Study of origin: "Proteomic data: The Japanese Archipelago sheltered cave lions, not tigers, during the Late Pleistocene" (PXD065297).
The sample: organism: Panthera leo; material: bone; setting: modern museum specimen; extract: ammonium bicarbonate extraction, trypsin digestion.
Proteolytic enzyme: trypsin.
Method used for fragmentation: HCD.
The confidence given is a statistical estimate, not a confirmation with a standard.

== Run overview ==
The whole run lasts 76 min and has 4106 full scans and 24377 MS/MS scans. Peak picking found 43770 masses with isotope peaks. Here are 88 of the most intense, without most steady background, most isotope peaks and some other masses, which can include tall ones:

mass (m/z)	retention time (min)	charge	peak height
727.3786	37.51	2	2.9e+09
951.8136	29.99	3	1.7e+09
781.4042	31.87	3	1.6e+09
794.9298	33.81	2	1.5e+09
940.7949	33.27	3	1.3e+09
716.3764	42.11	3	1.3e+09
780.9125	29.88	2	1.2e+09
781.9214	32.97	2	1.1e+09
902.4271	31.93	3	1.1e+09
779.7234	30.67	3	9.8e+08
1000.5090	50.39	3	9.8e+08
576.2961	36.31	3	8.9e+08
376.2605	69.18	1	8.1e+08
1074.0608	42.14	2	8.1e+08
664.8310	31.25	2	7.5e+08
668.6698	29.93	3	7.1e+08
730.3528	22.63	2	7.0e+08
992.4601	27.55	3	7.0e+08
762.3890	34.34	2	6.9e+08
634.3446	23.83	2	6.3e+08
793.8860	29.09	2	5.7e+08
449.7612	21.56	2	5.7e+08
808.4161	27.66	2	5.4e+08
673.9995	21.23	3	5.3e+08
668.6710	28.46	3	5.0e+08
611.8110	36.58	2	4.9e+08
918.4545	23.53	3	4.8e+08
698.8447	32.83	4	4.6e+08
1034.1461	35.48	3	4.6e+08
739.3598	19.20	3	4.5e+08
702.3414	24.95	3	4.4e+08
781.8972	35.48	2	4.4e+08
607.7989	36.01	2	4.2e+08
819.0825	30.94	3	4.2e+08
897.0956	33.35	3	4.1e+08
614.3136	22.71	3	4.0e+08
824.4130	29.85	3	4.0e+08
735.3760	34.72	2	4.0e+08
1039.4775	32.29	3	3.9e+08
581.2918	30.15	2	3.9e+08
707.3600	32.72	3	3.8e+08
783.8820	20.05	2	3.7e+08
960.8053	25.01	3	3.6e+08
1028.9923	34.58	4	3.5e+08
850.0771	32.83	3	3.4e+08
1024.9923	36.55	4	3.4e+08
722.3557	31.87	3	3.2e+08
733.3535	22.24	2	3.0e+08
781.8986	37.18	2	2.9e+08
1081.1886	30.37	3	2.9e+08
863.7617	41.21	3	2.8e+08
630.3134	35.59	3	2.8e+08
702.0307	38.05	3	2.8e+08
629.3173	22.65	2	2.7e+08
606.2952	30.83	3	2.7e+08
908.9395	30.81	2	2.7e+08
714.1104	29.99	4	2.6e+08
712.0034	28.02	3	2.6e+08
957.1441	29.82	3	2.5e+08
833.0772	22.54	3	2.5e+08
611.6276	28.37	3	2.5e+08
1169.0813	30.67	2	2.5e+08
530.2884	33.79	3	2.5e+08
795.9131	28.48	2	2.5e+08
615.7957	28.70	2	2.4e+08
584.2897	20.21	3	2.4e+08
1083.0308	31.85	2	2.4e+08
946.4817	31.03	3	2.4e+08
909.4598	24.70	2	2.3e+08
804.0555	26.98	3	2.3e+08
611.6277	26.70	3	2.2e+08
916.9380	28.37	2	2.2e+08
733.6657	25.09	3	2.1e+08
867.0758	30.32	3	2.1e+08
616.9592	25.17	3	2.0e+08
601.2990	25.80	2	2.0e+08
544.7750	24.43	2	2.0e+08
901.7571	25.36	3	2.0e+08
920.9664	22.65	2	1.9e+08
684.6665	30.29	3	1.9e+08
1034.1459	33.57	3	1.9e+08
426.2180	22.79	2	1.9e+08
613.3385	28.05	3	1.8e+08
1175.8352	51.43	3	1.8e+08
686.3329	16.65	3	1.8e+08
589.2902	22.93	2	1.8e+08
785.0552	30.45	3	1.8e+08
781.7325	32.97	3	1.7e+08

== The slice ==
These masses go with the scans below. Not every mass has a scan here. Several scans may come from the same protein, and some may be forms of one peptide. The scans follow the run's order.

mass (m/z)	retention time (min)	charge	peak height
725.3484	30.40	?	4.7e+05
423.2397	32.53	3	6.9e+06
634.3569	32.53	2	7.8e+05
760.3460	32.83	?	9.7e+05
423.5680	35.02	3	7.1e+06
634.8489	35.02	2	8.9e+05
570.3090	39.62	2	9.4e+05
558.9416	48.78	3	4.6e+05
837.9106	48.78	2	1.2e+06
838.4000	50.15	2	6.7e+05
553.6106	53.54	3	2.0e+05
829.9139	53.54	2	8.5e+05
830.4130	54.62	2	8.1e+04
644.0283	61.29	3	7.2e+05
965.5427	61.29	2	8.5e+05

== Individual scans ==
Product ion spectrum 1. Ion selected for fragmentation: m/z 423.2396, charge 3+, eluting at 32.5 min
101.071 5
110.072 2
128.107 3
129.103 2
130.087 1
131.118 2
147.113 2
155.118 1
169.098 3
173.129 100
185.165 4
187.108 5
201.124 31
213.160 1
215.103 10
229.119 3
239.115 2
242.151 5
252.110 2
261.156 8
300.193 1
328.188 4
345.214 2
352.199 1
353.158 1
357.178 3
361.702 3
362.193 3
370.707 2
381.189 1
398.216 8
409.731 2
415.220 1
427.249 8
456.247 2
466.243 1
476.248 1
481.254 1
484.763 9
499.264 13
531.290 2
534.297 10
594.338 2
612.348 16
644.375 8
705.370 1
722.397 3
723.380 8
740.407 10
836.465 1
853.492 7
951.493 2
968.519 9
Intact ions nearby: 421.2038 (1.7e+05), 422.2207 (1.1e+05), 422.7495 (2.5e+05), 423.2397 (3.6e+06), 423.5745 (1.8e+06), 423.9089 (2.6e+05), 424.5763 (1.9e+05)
Fragment annotation:
101.07 imm(Q)
110.07 imm(H)
129.10 y1-H2O
130.09 y1-NH3
147.11 y1
173.13 a2
185.17 int LV-CO
187.11 int VD-CO
201.12 b2
213.16 int LV
215.10 int VD
229.12 int DL
239.12 int TH
242.15 int LQ
252.11 int HN
261.16 y2
300.19 b3
328.19 int LVD
352.20 int LTH
353.16 int THN
357.18 int DLQ
361.70 y6-H2O^2+
362.19 y6-NH3^2+
370.71 y6^2+
381.19 y3-NH3
398.22 y3
415.22 b4
427.25 y7^2+
456.25 int VDLQ
466.24 int LTHN
476.25 y8-NH3^2+
481.25 y4-H2O
484.76 y8^2+
499.26 y4
534.30 y9^2+
594.34 y5-H2O
612.35 y5
722.40 y6-H2O
723.38 y6-NH3
740.41 y6
836.47 y7-NH3
853.49 y7
951.49 y8-NH3
968.52 y8
Leading candidate: SLVDLQLTHNK (prob. 99%)
Protein: Lumican (LUM, A0A8C8WNA7, Panthera leo)

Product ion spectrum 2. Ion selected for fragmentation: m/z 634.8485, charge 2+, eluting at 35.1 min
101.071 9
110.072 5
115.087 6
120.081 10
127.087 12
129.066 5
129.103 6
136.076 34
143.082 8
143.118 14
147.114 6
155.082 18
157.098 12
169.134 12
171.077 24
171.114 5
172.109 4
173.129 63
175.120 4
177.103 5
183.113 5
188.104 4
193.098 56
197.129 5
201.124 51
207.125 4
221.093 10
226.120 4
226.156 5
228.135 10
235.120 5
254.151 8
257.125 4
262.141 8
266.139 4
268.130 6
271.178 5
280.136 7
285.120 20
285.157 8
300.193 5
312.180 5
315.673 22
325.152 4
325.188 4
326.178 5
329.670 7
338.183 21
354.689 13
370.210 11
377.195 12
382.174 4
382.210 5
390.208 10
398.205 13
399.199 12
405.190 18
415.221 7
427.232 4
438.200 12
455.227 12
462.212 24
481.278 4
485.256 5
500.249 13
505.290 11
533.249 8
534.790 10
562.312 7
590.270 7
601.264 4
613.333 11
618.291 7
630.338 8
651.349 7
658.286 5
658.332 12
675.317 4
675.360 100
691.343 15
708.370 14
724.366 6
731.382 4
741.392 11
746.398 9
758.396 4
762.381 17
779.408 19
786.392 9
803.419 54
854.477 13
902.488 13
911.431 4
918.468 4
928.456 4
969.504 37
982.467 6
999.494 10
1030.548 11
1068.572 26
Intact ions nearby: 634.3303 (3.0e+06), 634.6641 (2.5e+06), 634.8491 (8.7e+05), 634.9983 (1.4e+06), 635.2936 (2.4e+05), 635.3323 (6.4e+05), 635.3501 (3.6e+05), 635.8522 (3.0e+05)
Compared with scan 1, the neutral mass is about 0.99 Da heavier. The peaks in common include that scan's b2, b3, b4 and y1. Moved by the same mass: scan 1's y2 to 262.14, y3 to 399.20, y4 to 500.25, y5 to 613.33, y6 to 741.39.
Fragment annotation:
101.07 imm(Q)
110.07 imm(H)
129.10 y1-H2O
147.11 y1
173.13 a2
183.11 b2-H2O
201.12 b2
262.14 y2
300.19 b3
382.17 y3-NH3
399.20 y3
415.22 b4
485.26 y8^2+
500.25 y4
534.79 y9^2+
613.33 y5
724.37 y6-NH3
741.39 y6
854.48 y7
969.50 y8
1068.57 y9
Leading candidate: SLVDLQLTHN(deam)K (prob. 99%)
Protein: Lumican (LUM, A0A8C8WNA7, Panthera leo)

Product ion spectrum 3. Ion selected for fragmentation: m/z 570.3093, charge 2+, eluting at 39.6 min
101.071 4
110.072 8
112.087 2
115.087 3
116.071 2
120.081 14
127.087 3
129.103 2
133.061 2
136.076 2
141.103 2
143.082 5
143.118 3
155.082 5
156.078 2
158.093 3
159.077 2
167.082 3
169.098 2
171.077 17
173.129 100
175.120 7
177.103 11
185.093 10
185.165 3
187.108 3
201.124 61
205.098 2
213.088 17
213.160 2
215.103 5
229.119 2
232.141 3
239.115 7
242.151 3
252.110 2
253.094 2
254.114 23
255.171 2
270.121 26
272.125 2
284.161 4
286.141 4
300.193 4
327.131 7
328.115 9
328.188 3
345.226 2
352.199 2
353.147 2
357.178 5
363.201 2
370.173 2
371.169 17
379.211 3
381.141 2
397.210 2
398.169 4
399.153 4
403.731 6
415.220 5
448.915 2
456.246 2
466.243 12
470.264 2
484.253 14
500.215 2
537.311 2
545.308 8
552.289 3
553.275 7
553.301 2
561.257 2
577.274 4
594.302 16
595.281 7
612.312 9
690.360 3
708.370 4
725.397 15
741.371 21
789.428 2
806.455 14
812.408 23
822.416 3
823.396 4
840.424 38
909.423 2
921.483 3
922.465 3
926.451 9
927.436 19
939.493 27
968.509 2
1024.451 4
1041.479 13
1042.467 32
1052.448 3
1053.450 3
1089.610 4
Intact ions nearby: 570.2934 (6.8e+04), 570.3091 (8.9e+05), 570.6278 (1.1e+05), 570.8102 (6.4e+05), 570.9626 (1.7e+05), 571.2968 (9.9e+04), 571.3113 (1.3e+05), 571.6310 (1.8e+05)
Against scan 1, this peptide measures about 128.09 Da lighter. Recurring here: scan 1's b2, b3 and b4. Moved by the same mass: scan 1's y2 to 133.06 (y1 here), y3 to 270.12 (y2 here), y4 to 371.17 (y3 here), y5 to 484.25 (y4 here), y6 to 612.31 (y5 here).
Fragment annotation:
101.07 imm(Q)
110.07 imm(H)
133.06 y1
173.13 a2
185.17 int LV-CO
187.11 int VD-CO
201.12 b2
213.16 int LV
215.10 int VD
229.12 int DL
239.12 int TH
242.15 int LQ
252.11 y2-H2O
253.09 y2-NH3
270.12 y2
300.19 b3
328.19 int LVD
352.20 int LTH
357.18 int DLQ
363.20 y6^2+
371.17 y3
397.21 b4-H2O
415.22 b4
456.25 int VDLQ
466.24 y4-H2O
470.26 int DLQL
484.25 y4
594.30 y5-H2O
595.28 y5-NH3
612.31 y5
708.37 y6-NH3
725.40 y6
822.42 y7-H2O
823.40 y7-NH3
840.42 y7
921.48 y8-H2O
922.47 y8-NH3
939.49 y8
Leading candidate: SLVDLQLTHN (prob. 99%)
Protein: Lumican (LUM, A0A8C8WNA7, Panthera leo)

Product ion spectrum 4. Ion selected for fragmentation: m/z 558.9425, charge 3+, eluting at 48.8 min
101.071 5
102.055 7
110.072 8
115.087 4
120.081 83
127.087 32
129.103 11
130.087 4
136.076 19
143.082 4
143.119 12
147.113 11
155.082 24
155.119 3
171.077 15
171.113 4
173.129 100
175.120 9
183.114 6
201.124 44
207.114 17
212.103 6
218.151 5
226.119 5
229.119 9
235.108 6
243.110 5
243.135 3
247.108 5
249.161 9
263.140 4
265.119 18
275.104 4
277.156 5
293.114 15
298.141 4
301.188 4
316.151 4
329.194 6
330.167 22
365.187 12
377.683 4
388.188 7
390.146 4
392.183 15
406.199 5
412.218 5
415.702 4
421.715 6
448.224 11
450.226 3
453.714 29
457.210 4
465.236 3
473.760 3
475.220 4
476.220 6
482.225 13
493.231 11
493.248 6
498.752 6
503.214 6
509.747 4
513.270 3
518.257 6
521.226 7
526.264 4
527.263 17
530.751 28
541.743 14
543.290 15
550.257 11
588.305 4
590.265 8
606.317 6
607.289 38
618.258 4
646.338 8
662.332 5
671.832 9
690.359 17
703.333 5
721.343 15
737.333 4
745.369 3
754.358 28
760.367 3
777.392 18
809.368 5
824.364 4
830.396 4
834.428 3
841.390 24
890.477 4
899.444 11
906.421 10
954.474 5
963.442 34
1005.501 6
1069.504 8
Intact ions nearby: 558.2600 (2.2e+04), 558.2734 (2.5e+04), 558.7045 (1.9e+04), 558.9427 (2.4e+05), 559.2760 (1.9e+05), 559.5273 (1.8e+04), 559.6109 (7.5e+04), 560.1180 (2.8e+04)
Fragment annotation:
101.07 imm(Q)
102.06 imm(E)
120.08 imm(F)
129.10 y1-H2O
130.09 y1-NH3
136.08 imm(Y)
147.11 y1
173.13 a2
183.11 b2-H2O
201.12 b2
207.11 int SF-CO
218.15 y2
229.12 int LD
235.11 int SF
243.11 int NQ
243.14 int LE
249.16 int YL-CO
265.12 int EY-CO
275.10 int EY-H2O
277.16 int YL
293.11 int EY
298.14 int DLS-H2O
301.19 y3-CH4SO
316.15 int DLS
330.17 b3
365.19 y3
377.68 y6^2+
388.19 int LEY-H2O
390.15 int NQM(ox)
392.18 int YLD
406.20 int LEY
465.24 a4
475.22 b4-H2O
476.22 y4-NH3
493.23 b4
493.25 y4
521.23 int EYLD
543.29 y5-CH4SO
588.31 b5-H2O
590.27 y5-NH3
606.32 b5
607.29 y5
690.36 y6-CH4SO
703.33 b6-H2O
721.34 b6
737.33 y6-NH3
754.36 y6
777.39 y7-CH4SO
824.36 y7-NH3
834.43 b7
841.39 y7
890.48 y8-CH4SO
954.47 y8
1005.50 y9-CH4SO
1069.50 y9
Leading candidate: SLEYLDLSFNQM(ox)AK (prob. 99%)
Protein: Lumican (LUM, A0A8C8WNA7, Panthera leo)

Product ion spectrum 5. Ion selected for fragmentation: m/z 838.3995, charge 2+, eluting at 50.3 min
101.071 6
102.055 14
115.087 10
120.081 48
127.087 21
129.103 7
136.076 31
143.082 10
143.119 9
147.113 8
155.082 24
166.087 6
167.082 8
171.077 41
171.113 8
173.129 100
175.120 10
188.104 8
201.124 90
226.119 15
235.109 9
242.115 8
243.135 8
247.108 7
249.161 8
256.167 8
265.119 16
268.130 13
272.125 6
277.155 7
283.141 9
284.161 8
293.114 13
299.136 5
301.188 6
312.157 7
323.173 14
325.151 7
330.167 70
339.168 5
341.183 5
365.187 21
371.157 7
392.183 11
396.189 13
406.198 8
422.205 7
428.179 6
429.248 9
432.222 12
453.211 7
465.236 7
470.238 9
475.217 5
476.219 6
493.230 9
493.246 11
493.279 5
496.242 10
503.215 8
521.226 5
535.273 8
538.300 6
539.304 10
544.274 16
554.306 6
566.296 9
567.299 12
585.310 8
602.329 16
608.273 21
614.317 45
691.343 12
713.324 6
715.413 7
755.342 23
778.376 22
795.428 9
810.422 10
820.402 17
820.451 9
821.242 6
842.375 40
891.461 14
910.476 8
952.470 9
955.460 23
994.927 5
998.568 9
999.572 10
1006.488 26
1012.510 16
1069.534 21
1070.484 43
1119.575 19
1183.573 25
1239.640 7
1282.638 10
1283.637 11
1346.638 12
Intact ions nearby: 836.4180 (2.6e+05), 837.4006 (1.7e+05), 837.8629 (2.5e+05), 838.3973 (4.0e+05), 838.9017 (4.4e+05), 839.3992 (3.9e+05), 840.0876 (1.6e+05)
Compared with scan 4, the neutral mass is about 0.98 Da heavier. The peaks in common include that scan's b2, b3, b4, y1, y3 and y4. Shifted by that mass: that scan's y5 to 608.27, y6 to 755.34, y7 to 842.38, y8 to 955.46, y9 to 1070.48.
Fragment annotation:
101.07 imm(Q)
102.06 imm(E)
120.08 imm(F)
129.10 y1-H2O
136.08 imm(Y)
147.11 y1
173.13 a2
201.12 b2
235.11 int SF
243.14 int LE
249.16 int YL-CO
265.12 int EY-CO
277.16 int YL
293.11 int EY
301.19 y3-CH4SO
312.16 b3-H2O
330.17 b3
365.19 y3
392.18 int YLD
406.20 int LEY
429.25 y4-CH4SO
465.24 a4
475.22 b4-H2O
476.22 y4-NH3
493.23 b4
493.25 y4
521.23 int EYLD
544.27 y5-CH4SO
608.27 y5
691.34 y6-CH4SO
755.34 y6
778.38 y7-CH4SO
842.38 y7
891.46 y8-CH4SO
955.46 y8
1006.49 y9-CH4SO
1070.48 y9
1119.58 y10-CH4SO
1282.64 y11-CH4SO
1283.64 y11-CH4SO isotope
1346.64 y11
Leading candidate: SLEYLDLSFN(deam)QM(ox)AK (prob. 95%)
Protein: Lumican (LUM, A0A8C8WNA7, Panthera leo)

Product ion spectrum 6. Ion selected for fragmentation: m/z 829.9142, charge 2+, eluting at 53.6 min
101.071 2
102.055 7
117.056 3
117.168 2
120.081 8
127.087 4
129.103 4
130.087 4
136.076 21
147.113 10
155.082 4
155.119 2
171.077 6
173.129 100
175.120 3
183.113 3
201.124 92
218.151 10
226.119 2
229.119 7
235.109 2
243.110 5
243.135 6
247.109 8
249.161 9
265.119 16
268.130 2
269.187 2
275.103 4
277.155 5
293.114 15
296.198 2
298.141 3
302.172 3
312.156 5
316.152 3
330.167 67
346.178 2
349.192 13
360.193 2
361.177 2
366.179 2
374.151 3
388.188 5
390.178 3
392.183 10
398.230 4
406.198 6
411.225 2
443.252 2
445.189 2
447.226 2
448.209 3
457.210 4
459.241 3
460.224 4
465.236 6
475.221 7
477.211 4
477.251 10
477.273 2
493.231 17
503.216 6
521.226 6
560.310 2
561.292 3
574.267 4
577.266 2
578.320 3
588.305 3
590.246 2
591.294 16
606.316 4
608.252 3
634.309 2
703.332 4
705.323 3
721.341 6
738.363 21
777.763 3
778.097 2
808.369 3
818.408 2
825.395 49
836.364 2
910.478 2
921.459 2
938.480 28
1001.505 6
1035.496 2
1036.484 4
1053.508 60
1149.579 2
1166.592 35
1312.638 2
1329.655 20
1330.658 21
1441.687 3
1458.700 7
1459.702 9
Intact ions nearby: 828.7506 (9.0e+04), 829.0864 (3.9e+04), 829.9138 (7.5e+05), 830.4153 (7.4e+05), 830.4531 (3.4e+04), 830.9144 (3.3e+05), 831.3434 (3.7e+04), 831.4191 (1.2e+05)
Compared with scan 4, the neutral mass is about 15.99 Da lighter. The peaks in common include scan 4's b2, b3, b4, b5, b6, y1 and y2. Moved by the same mass: that scan's y3 to 349.19, y4 to 477.25, y5 to 591.29, y6 to 738.36, y7 to 825.40.
Fragment annotation:
101.07 imm(Q)
102.06 imm(E)
120.08 imm(F)
129.10 y1-H2O
130.09 y1-NH3
136.08 imm(Y)
147.11 y1
173.13 a2
183.11 b2-H2O
201.12 b2
218.15 y2
229.12 int LD
235.11 int SF
243.11 int NQ
243.14 int LE
249.16 int YL-CO
265.12 int EY-CO
275.10 int EY-H2O
277.16 int YL
293.11 int EY
298.14 int DLS-H2O
302.17 a3
312.16 b3-H2O
316.15 int DLS
330.17 b3
349.19 y3
374.15 int NQM
388.19 int LEY-H2O
390.18 int FNQ
392.18 int YLD
406.20 int LEY
445.19 int NQMA
459.24 y4-H2O
460.22 y4-NH3
465.24 a4
475.22 b4-H2O
477.21 int SFNQ
477.25 y4
493.23 b4
521.23 int EYLD
574.27 y5-NH3
578.32 a5
588.31 b5-H2O
591.29 y5
606.32 b5
703.33 b6-H2O
721.34 b6
738.36 y6
808.37 y7-NH3
825.40 y7
921.46 b8
938.48 y8
1035.50 y9-H2O
1036.48 y9-NH3
1053.51 y9
1166.59 y10
1312.64 y11-NH3
1329.66 y11
1330.66 y11 isotope
1458.70 y12
1459.70 y12 isotope
Leading candidate: SLEYLDLSFNQMAK (prob. 99%)
Protein: Lumican (LUM, A0A8C8WNA7, Panthera leo)

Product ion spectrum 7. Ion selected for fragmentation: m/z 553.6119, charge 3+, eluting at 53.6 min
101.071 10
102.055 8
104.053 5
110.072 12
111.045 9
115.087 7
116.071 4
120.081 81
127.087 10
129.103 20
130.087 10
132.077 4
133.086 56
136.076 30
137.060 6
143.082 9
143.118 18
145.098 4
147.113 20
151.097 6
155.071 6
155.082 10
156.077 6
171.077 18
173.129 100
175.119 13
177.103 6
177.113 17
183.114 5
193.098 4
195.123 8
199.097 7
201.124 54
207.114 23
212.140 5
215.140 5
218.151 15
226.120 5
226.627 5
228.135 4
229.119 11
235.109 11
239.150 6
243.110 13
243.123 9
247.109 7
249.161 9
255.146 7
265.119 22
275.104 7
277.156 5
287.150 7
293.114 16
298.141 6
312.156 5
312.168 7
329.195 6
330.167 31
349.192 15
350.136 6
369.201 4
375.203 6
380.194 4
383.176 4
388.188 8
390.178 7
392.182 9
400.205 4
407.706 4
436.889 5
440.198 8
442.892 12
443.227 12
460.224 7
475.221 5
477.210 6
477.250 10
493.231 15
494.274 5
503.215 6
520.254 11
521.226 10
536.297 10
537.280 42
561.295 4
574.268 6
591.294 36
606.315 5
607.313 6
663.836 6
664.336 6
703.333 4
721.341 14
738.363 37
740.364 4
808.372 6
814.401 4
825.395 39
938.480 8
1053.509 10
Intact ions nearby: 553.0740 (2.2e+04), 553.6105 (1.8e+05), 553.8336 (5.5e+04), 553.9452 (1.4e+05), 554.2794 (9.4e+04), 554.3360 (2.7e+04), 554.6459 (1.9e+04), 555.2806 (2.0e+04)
The same neutral mass as scan 6, at another charge and at about the same time. The peaks in common include that scan's y2, y3, y4, y5, y6, y7, y8 and y9.
Fragment annotation:
101.07 imm(Q)
102.06 imm(E)
104.05 imm(M)
120.08 imm(F)
129.10 y1-H2O
130.09 y1-NH3
136.08 imm(Y)
147.11 y1
173.13 a2
183.11 b2-H2O
201.12 b2
207.11 int SF-CO
218.15 y2
229.12 int LD
235.11 int SF
243.11 int NQ
249.16 int YL-CO
265.12 int EY-CO
275.10 int EY-H2O
277.16 int YL
293.11 int EY
312.16 b3-H2O
330.17 b3
349.19 y3
390.18 int FNQ
392.18 int YLD
460.22 y4-NH3
475.22 b4-H2O
477.21 int SFNQ
477.25 y4
493.23 b4
521.23 int EYLD
574.27 y5-NH3
591.29 y5
606.32 b5
703.33 b6-H2O
721.34 b6
738.36 y6
808.37 y7-NH3
825.40 y7
938.48 y8
1053.51 y9
Leading candidate: SLEYLDLSFNQMAK (prob. 99%)
Protein: Lumican (LUM, A0A8C8WNA7, Panthera leo)

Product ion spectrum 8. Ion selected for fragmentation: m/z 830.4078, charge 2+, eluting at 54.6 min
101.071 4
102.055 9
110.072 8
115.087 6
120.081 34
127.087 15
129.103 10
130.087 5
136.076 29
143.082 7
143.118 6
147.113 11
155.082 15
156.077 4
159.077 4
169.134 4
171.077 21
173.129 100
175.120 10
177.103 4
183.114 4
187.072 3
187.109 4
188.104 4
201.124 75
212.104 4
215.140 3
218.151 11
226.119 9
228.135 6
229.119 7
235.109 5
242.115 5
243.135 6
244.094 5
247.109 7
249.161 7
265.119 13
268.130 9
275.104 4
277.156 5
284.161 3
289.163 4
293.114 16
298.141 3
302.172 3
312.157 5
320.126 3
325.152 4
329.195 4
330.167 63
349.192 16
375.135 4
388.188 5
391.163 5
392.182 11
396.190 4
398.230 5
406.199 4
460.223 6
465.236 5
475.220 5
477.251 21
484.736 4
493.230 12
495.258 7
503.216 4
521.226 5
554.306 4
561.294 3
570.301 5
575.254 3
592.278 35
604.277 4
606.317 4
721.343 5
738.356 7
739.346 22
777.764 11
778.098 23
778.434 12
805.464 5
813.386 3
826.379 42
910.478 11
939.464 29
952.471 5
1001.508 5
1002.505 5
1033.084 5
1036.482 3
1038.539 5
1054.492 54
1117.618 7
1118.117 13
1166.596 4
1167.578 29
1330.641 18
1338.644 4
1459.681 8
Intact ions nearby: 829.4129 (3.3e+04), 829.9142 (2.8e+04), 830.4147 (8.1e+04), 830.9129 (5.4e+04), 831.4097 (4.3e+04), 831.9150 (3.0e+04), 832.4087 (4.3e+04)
Compared with scan 7, this peptide measures about 0.99 Da heavier. Shared peaks include scan 7's b3, b4, b5, b6, y1, y2, y3 and y4. Moved by the same mass: that scan's y5 to 592.28, y6 to 739.35, y7 to 826.38, y8 to 939.46, y9 to 1054.49.
Fragment annotation:
101.07 imm(Q)
102.06 imm(E)
120.08 imm(F)
129.10 y1-H2O
130.09 y1-NH3
136.08 imm(Y)
147.11 y1
173.13 a2
183.11 b2-H2O
201.12 b2
215.14 int LE-CO
218.15 y2
229.12 int LD
235.11 int SF
243.14 int LE
244.09 int N(deam)Q
249.16 int YL-CO
265.12 int EY-CO
275.10 int EY-H2O
277.16 int YL
293.11 int EY
302.17 a3
312.16 b3-H2O
330.17 b3
349.19 y3
375.14 int N(deam)QM
388.19 int LEY-H2O
391.16 int FN(deam)Q
392.18 int YLD
406.20 int LEY
460.22 y4-NH3
465.24 a4
475.22 b4-H2O
477.25 y4
493.23 b4
521.23 int EYLD
575.25 y5-NH3
592.28 y5
606.32 b5
721.34 b6
739.35 y6
826.38 y7
939.46 y8
1036.48 y9-H2O
1054.49 y9
1167.58 y10
1330.64 y11
1459.68 y12
Leading candidate: SLEYLDLSFN(deam)QMAK (prob. 95%)
Protein: Lumican (LUM, A0A8C8WNA7, Panthera leo)

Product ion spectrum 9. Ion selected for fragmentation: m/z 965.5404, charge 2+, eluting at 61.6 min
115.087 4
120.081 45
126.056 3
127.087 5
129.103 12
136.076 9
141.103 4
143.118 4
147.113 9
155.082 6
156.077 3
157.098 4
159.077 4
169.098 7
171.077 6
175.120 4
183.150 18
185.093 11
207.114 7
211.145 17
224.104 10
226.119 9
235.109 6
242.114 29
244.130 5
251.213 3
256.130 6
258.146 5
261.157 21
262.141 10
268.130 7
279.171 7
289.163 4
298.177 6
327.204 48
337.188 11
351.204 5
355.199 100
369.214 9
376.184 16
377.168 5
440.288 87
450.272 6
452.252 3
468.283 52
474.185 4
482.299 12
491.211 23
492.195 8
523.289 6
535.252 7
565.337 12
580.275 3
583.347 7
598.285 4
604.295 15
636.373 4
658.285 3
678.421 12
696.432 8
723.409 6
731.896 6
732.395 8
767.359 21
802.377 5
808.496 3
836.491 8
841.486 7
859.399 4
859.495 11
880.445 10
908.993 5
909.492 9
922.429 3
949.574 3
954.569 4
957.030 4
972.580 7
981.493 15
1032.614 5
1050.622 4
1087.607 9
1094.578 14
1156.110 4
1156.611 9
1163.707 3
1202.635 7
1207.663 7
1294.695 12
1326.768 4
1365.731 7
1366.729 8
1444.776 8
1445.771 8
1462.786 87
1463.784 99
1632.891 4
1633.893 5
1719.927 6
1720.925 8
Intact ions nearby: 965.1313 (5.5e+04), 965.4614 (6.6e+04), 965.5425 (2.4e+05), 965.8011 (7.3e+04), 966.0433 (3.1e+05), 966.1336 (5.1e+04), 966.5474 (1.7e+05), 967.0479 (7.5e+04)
Fragment annotation:
129.10 y1-H2O
136.08 imm(Y)
141.10 int PA-CO
147.11 y1
157.10 int PS-CO
159.08 int AS
169.10 int PA
183.15 a2
185.09 int PS
211.15 b2
224.10 int PSG-H2O
242.11 int PSG
244.13 y2-NH3
256.13 int PAS
258.15 int SGL
261.16 y2
298.18 b3
327.20 a4
337.19 b4-H2O
355.20 b4
369.21 int LPAS
376.18 y3
440.29 a5
450.27 b5-H2O
452.25 int PSGLP
468.28 b5
474.19 y4-NH3
482.30 int PASLL
491.21 y4
523.29 int PSGLPA
565.34 b6
583.35 int PASLLT
604.30 y5
636.37 b7
723.41 b8
731.90 y13^2+
732.40 y13^2+ isotope
767.36 y6
808.50 a9
836.49 b9
880.45 y7
908.99 y17^2+
909.49 y17^2+ isotope
949.57 b10
981.49 y8
1032.61 b11-H2O
1050.62 b11
1094.58 y9
1163.71 b12
1207.66 y10
1294.70 y11
1326.77 b13
1365.73 y12
1366.73 y12 isotope
1444.78 y13-H2O
1445.77 y13-NH3
1462.79 y13
1463.78 y13 isotope
1632.89 y15
1633.89 y15 isotope
1719.93 y16
1720.93 y16 isotope
Leading candidate: LPSGLPASLLTLYLDN(deam)NK (prob. 75%); alternatively LPSGLPASLLTLYLDNN(deam)K (prob. 25%)
The fragments leave the site open.
Protein: Lumican (LUM, A0A8C8WNA7, Panthera leo)

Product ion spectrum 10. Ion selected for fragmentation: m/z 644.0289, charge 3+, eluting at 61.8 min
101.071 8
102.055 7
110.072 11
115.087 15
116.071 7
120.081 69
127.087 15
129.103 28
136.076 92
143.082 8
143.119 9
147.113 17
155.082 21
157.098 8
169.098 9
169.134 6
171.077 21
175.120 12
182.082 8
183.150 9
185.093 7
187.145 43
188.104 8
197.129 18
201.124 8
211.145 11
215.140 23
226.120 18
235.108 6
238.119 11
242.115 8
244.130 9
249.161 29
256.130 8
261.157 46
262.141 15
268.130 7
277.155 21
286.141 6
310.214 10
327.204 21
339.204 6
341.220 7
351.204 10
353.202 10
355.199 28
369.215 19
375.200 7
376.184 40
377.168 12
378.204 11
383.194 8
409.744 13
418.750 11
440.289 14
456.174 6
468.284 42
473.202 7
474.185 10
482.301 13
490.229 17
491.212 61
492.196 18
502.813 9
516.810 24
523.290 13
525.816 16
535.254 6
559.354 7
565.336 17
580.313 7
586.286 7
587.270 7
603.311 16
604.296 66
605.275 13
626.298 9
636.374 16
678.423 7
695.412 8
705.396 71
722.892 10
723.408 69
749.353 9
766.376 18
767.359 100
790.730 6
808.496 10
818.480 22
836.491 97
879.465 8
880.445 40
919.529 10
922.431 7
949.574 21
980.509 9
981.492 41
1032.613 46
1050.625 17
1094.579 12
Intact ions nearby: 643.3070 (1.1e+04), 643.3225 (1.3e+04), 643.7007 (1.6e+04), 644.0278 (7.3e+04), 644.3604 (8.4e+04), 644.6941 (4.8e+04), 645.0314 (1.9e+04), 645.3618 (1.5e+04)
Fragment annotation:
129.10 y1-H2O
136.08 imm(Y)
147.11 y1
157.10 int PS-CO
169.10 int PA
183.15 a2
185.09 int PS
187.15 int LT-CO
197.13 int LT-H2O
201.12 int SL
211.15 b2
215.14 int LT
238.12 int PAS-H2O
242.12 int PSG
244.13 y2-NH3
249.16 int LY-CO
256.13 int PAS
261.16 y2
277.16 int LY
327.20 a4
339.20 int GLPA
355.20 b4
369.22 int LPAS
376.18 y3
378.20 int TLY
440.29 a5
468.28 b5
473.20 y4-H2O
474.19 y4-NH3
482.30 int PASLL
491.21 y4
523.29 int PSGLPA
565.34 b6
586.29 y5-H2O
587.27 y5-NH3
604.30 y5
636.37 b7
695.41 a8
705.40 b8-H2O
722.89 y13-H2O^2+
723.41 b8
749.35 y6-H2O
767.36 y6
808.50 a9
818.48 b9-H2O
836.49 b9
880.45 y7
949.57 b10
981.49 y8
1032.61 b11-H2O
1050.63 b11
1094.58 y9
Leading candidate: LPSGLPASLLTLYLDN(deam)NK (prob. 60%); alternatively LPSGLPASLLTLYLDNN(deam)K (prob. 30%); alternatively PLSGLPASLLTLYLDN(deam)NK (prob. 5%)
Protein: Lumican (LUM, A0A8C8WNA7, Panthera leo)

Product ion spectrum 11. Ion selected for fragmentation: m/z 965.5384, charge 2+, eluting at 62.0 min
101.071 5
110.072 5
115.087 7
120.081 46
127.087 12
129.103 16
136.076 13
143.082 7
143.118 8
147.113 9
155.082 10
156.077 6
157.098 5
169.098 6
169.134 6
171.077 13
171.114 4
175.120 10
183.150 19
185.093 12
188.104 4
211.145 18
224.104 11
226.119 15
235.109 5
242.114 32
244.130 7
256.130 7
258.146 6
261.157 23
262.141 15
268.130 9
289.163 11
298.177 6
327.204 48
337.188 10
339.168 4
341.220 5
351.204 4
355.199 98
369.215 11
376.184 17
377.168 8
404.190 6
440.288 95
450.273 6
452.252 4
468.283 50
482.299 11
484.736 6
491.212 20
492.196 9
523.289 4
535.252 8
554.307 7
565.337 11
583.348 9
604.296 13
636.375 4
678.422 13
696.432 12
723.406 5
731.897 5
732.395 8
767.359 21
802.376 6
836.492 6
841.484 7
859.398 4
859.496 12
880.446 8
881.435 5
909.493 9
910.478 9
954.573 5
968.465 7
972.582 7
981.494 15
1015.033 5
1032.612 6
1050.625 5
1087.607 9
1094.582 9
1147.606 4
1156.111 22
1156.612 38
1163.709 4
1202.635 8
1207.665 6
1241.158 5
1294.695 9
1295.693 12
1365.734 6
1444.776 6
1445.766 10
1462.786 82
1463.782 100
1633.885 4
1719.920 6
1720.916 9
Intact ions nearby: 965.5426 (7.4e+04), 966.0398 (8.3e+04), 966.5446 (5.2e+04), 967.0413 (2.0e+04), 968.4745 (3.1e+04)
Fragment annotation:
129.10 y1-H2O
136.08 imm(Y)
147.11 y1
183.15 a2
211.15 b2
224.10 int PSG-H2O
242.11 int PSG
244.13 y2-NH3
256.13 int PAS
258.15 int SGL
261.16 y2
298.18 b3
327.20 a4
337.19 b4-H2O
355.20 b4
369.22 int LPAS
376.18 y3
440.29 a5
450.27 b5-H2O
452.25 int PSGLP
468.28 b5
482.30 int PASLL
491.21 y4
523.29 int PSGLPA
565.34 b6
583.35 int PASLLT
604.30 y5
636.38 b7
723.41 b8
731.90 y13^2+
732.40 y13^2+ isotope
767.36 y6
836.49 b9
880.45 y7
981.49 y8
1032.61 b11-H2O
1050.63 b11
1094.58 y9
1163.71 b12
1207.67 y10
1294.70 y11
1295.69 y11 isotope
1365.73 y12
1444.78 y13-H2O
1445.77 y13-NH3
1462.79 y13
1463.78 y13 isotope
1719.92 y16
1720.92 y16 isotope
Leading candidate: LPSGLPASLLTLYLDN(deam)NK (prob. 75%); alternatively LPSGLPASLLTLYLDNN(deam)K (prob. 20%)
The fragments leave the site open.
Protein: Lumican (LUM, A0A8C8WNA7, Panthera leo)

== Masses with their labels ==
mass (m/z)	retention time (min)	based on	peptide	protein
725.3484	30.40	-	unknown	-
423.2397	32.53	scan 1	SLVDLQLTHNK	LUM
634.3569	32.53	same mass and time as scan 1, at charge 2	SLVDLQLTHNK	LUM
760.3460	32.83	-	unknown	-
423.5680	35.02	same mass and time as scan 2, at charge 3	SLVDLQLTHN(deam)K	LUM
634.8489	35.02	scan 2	SLVDLQLTHN(deam)K	LUM
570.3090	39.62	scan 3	SLVDLQLTHN	LUM
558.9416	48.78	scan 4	SLEYLDLSFNQM(ox)AK	LUM
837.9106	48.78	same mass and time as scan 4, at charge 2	SLEYLDLSFNQM(ox)AK	LUM
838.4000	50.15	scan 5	SLEYLDLSFN(deam)QM(ox)AK	LUM
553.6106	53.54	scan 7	SLEYLDLSFNQMAK	LUM
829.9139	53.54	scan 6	SLEYLDLSFNQMAK	LUM
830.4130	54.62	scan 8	SLEYLDLSFN(deam)QMAK	LUM
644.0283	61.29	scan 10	LPSGLPASLLTLYLDN(deam)NK (site uncertain)	LUM
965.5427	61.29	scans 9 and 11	LPSGLPASLLTLYLDN(deam)NK (site uncertain)	LUM

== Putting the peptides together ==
- Scans 1, 2, 3, 4, 5, 6, 7, 8, 9, 10 and 11: 4 peptides of Lumican (LUM, A0A8C8WNA7, Panthera leo). These scans cover residues 139-149 and 186-217 of its 339 residues.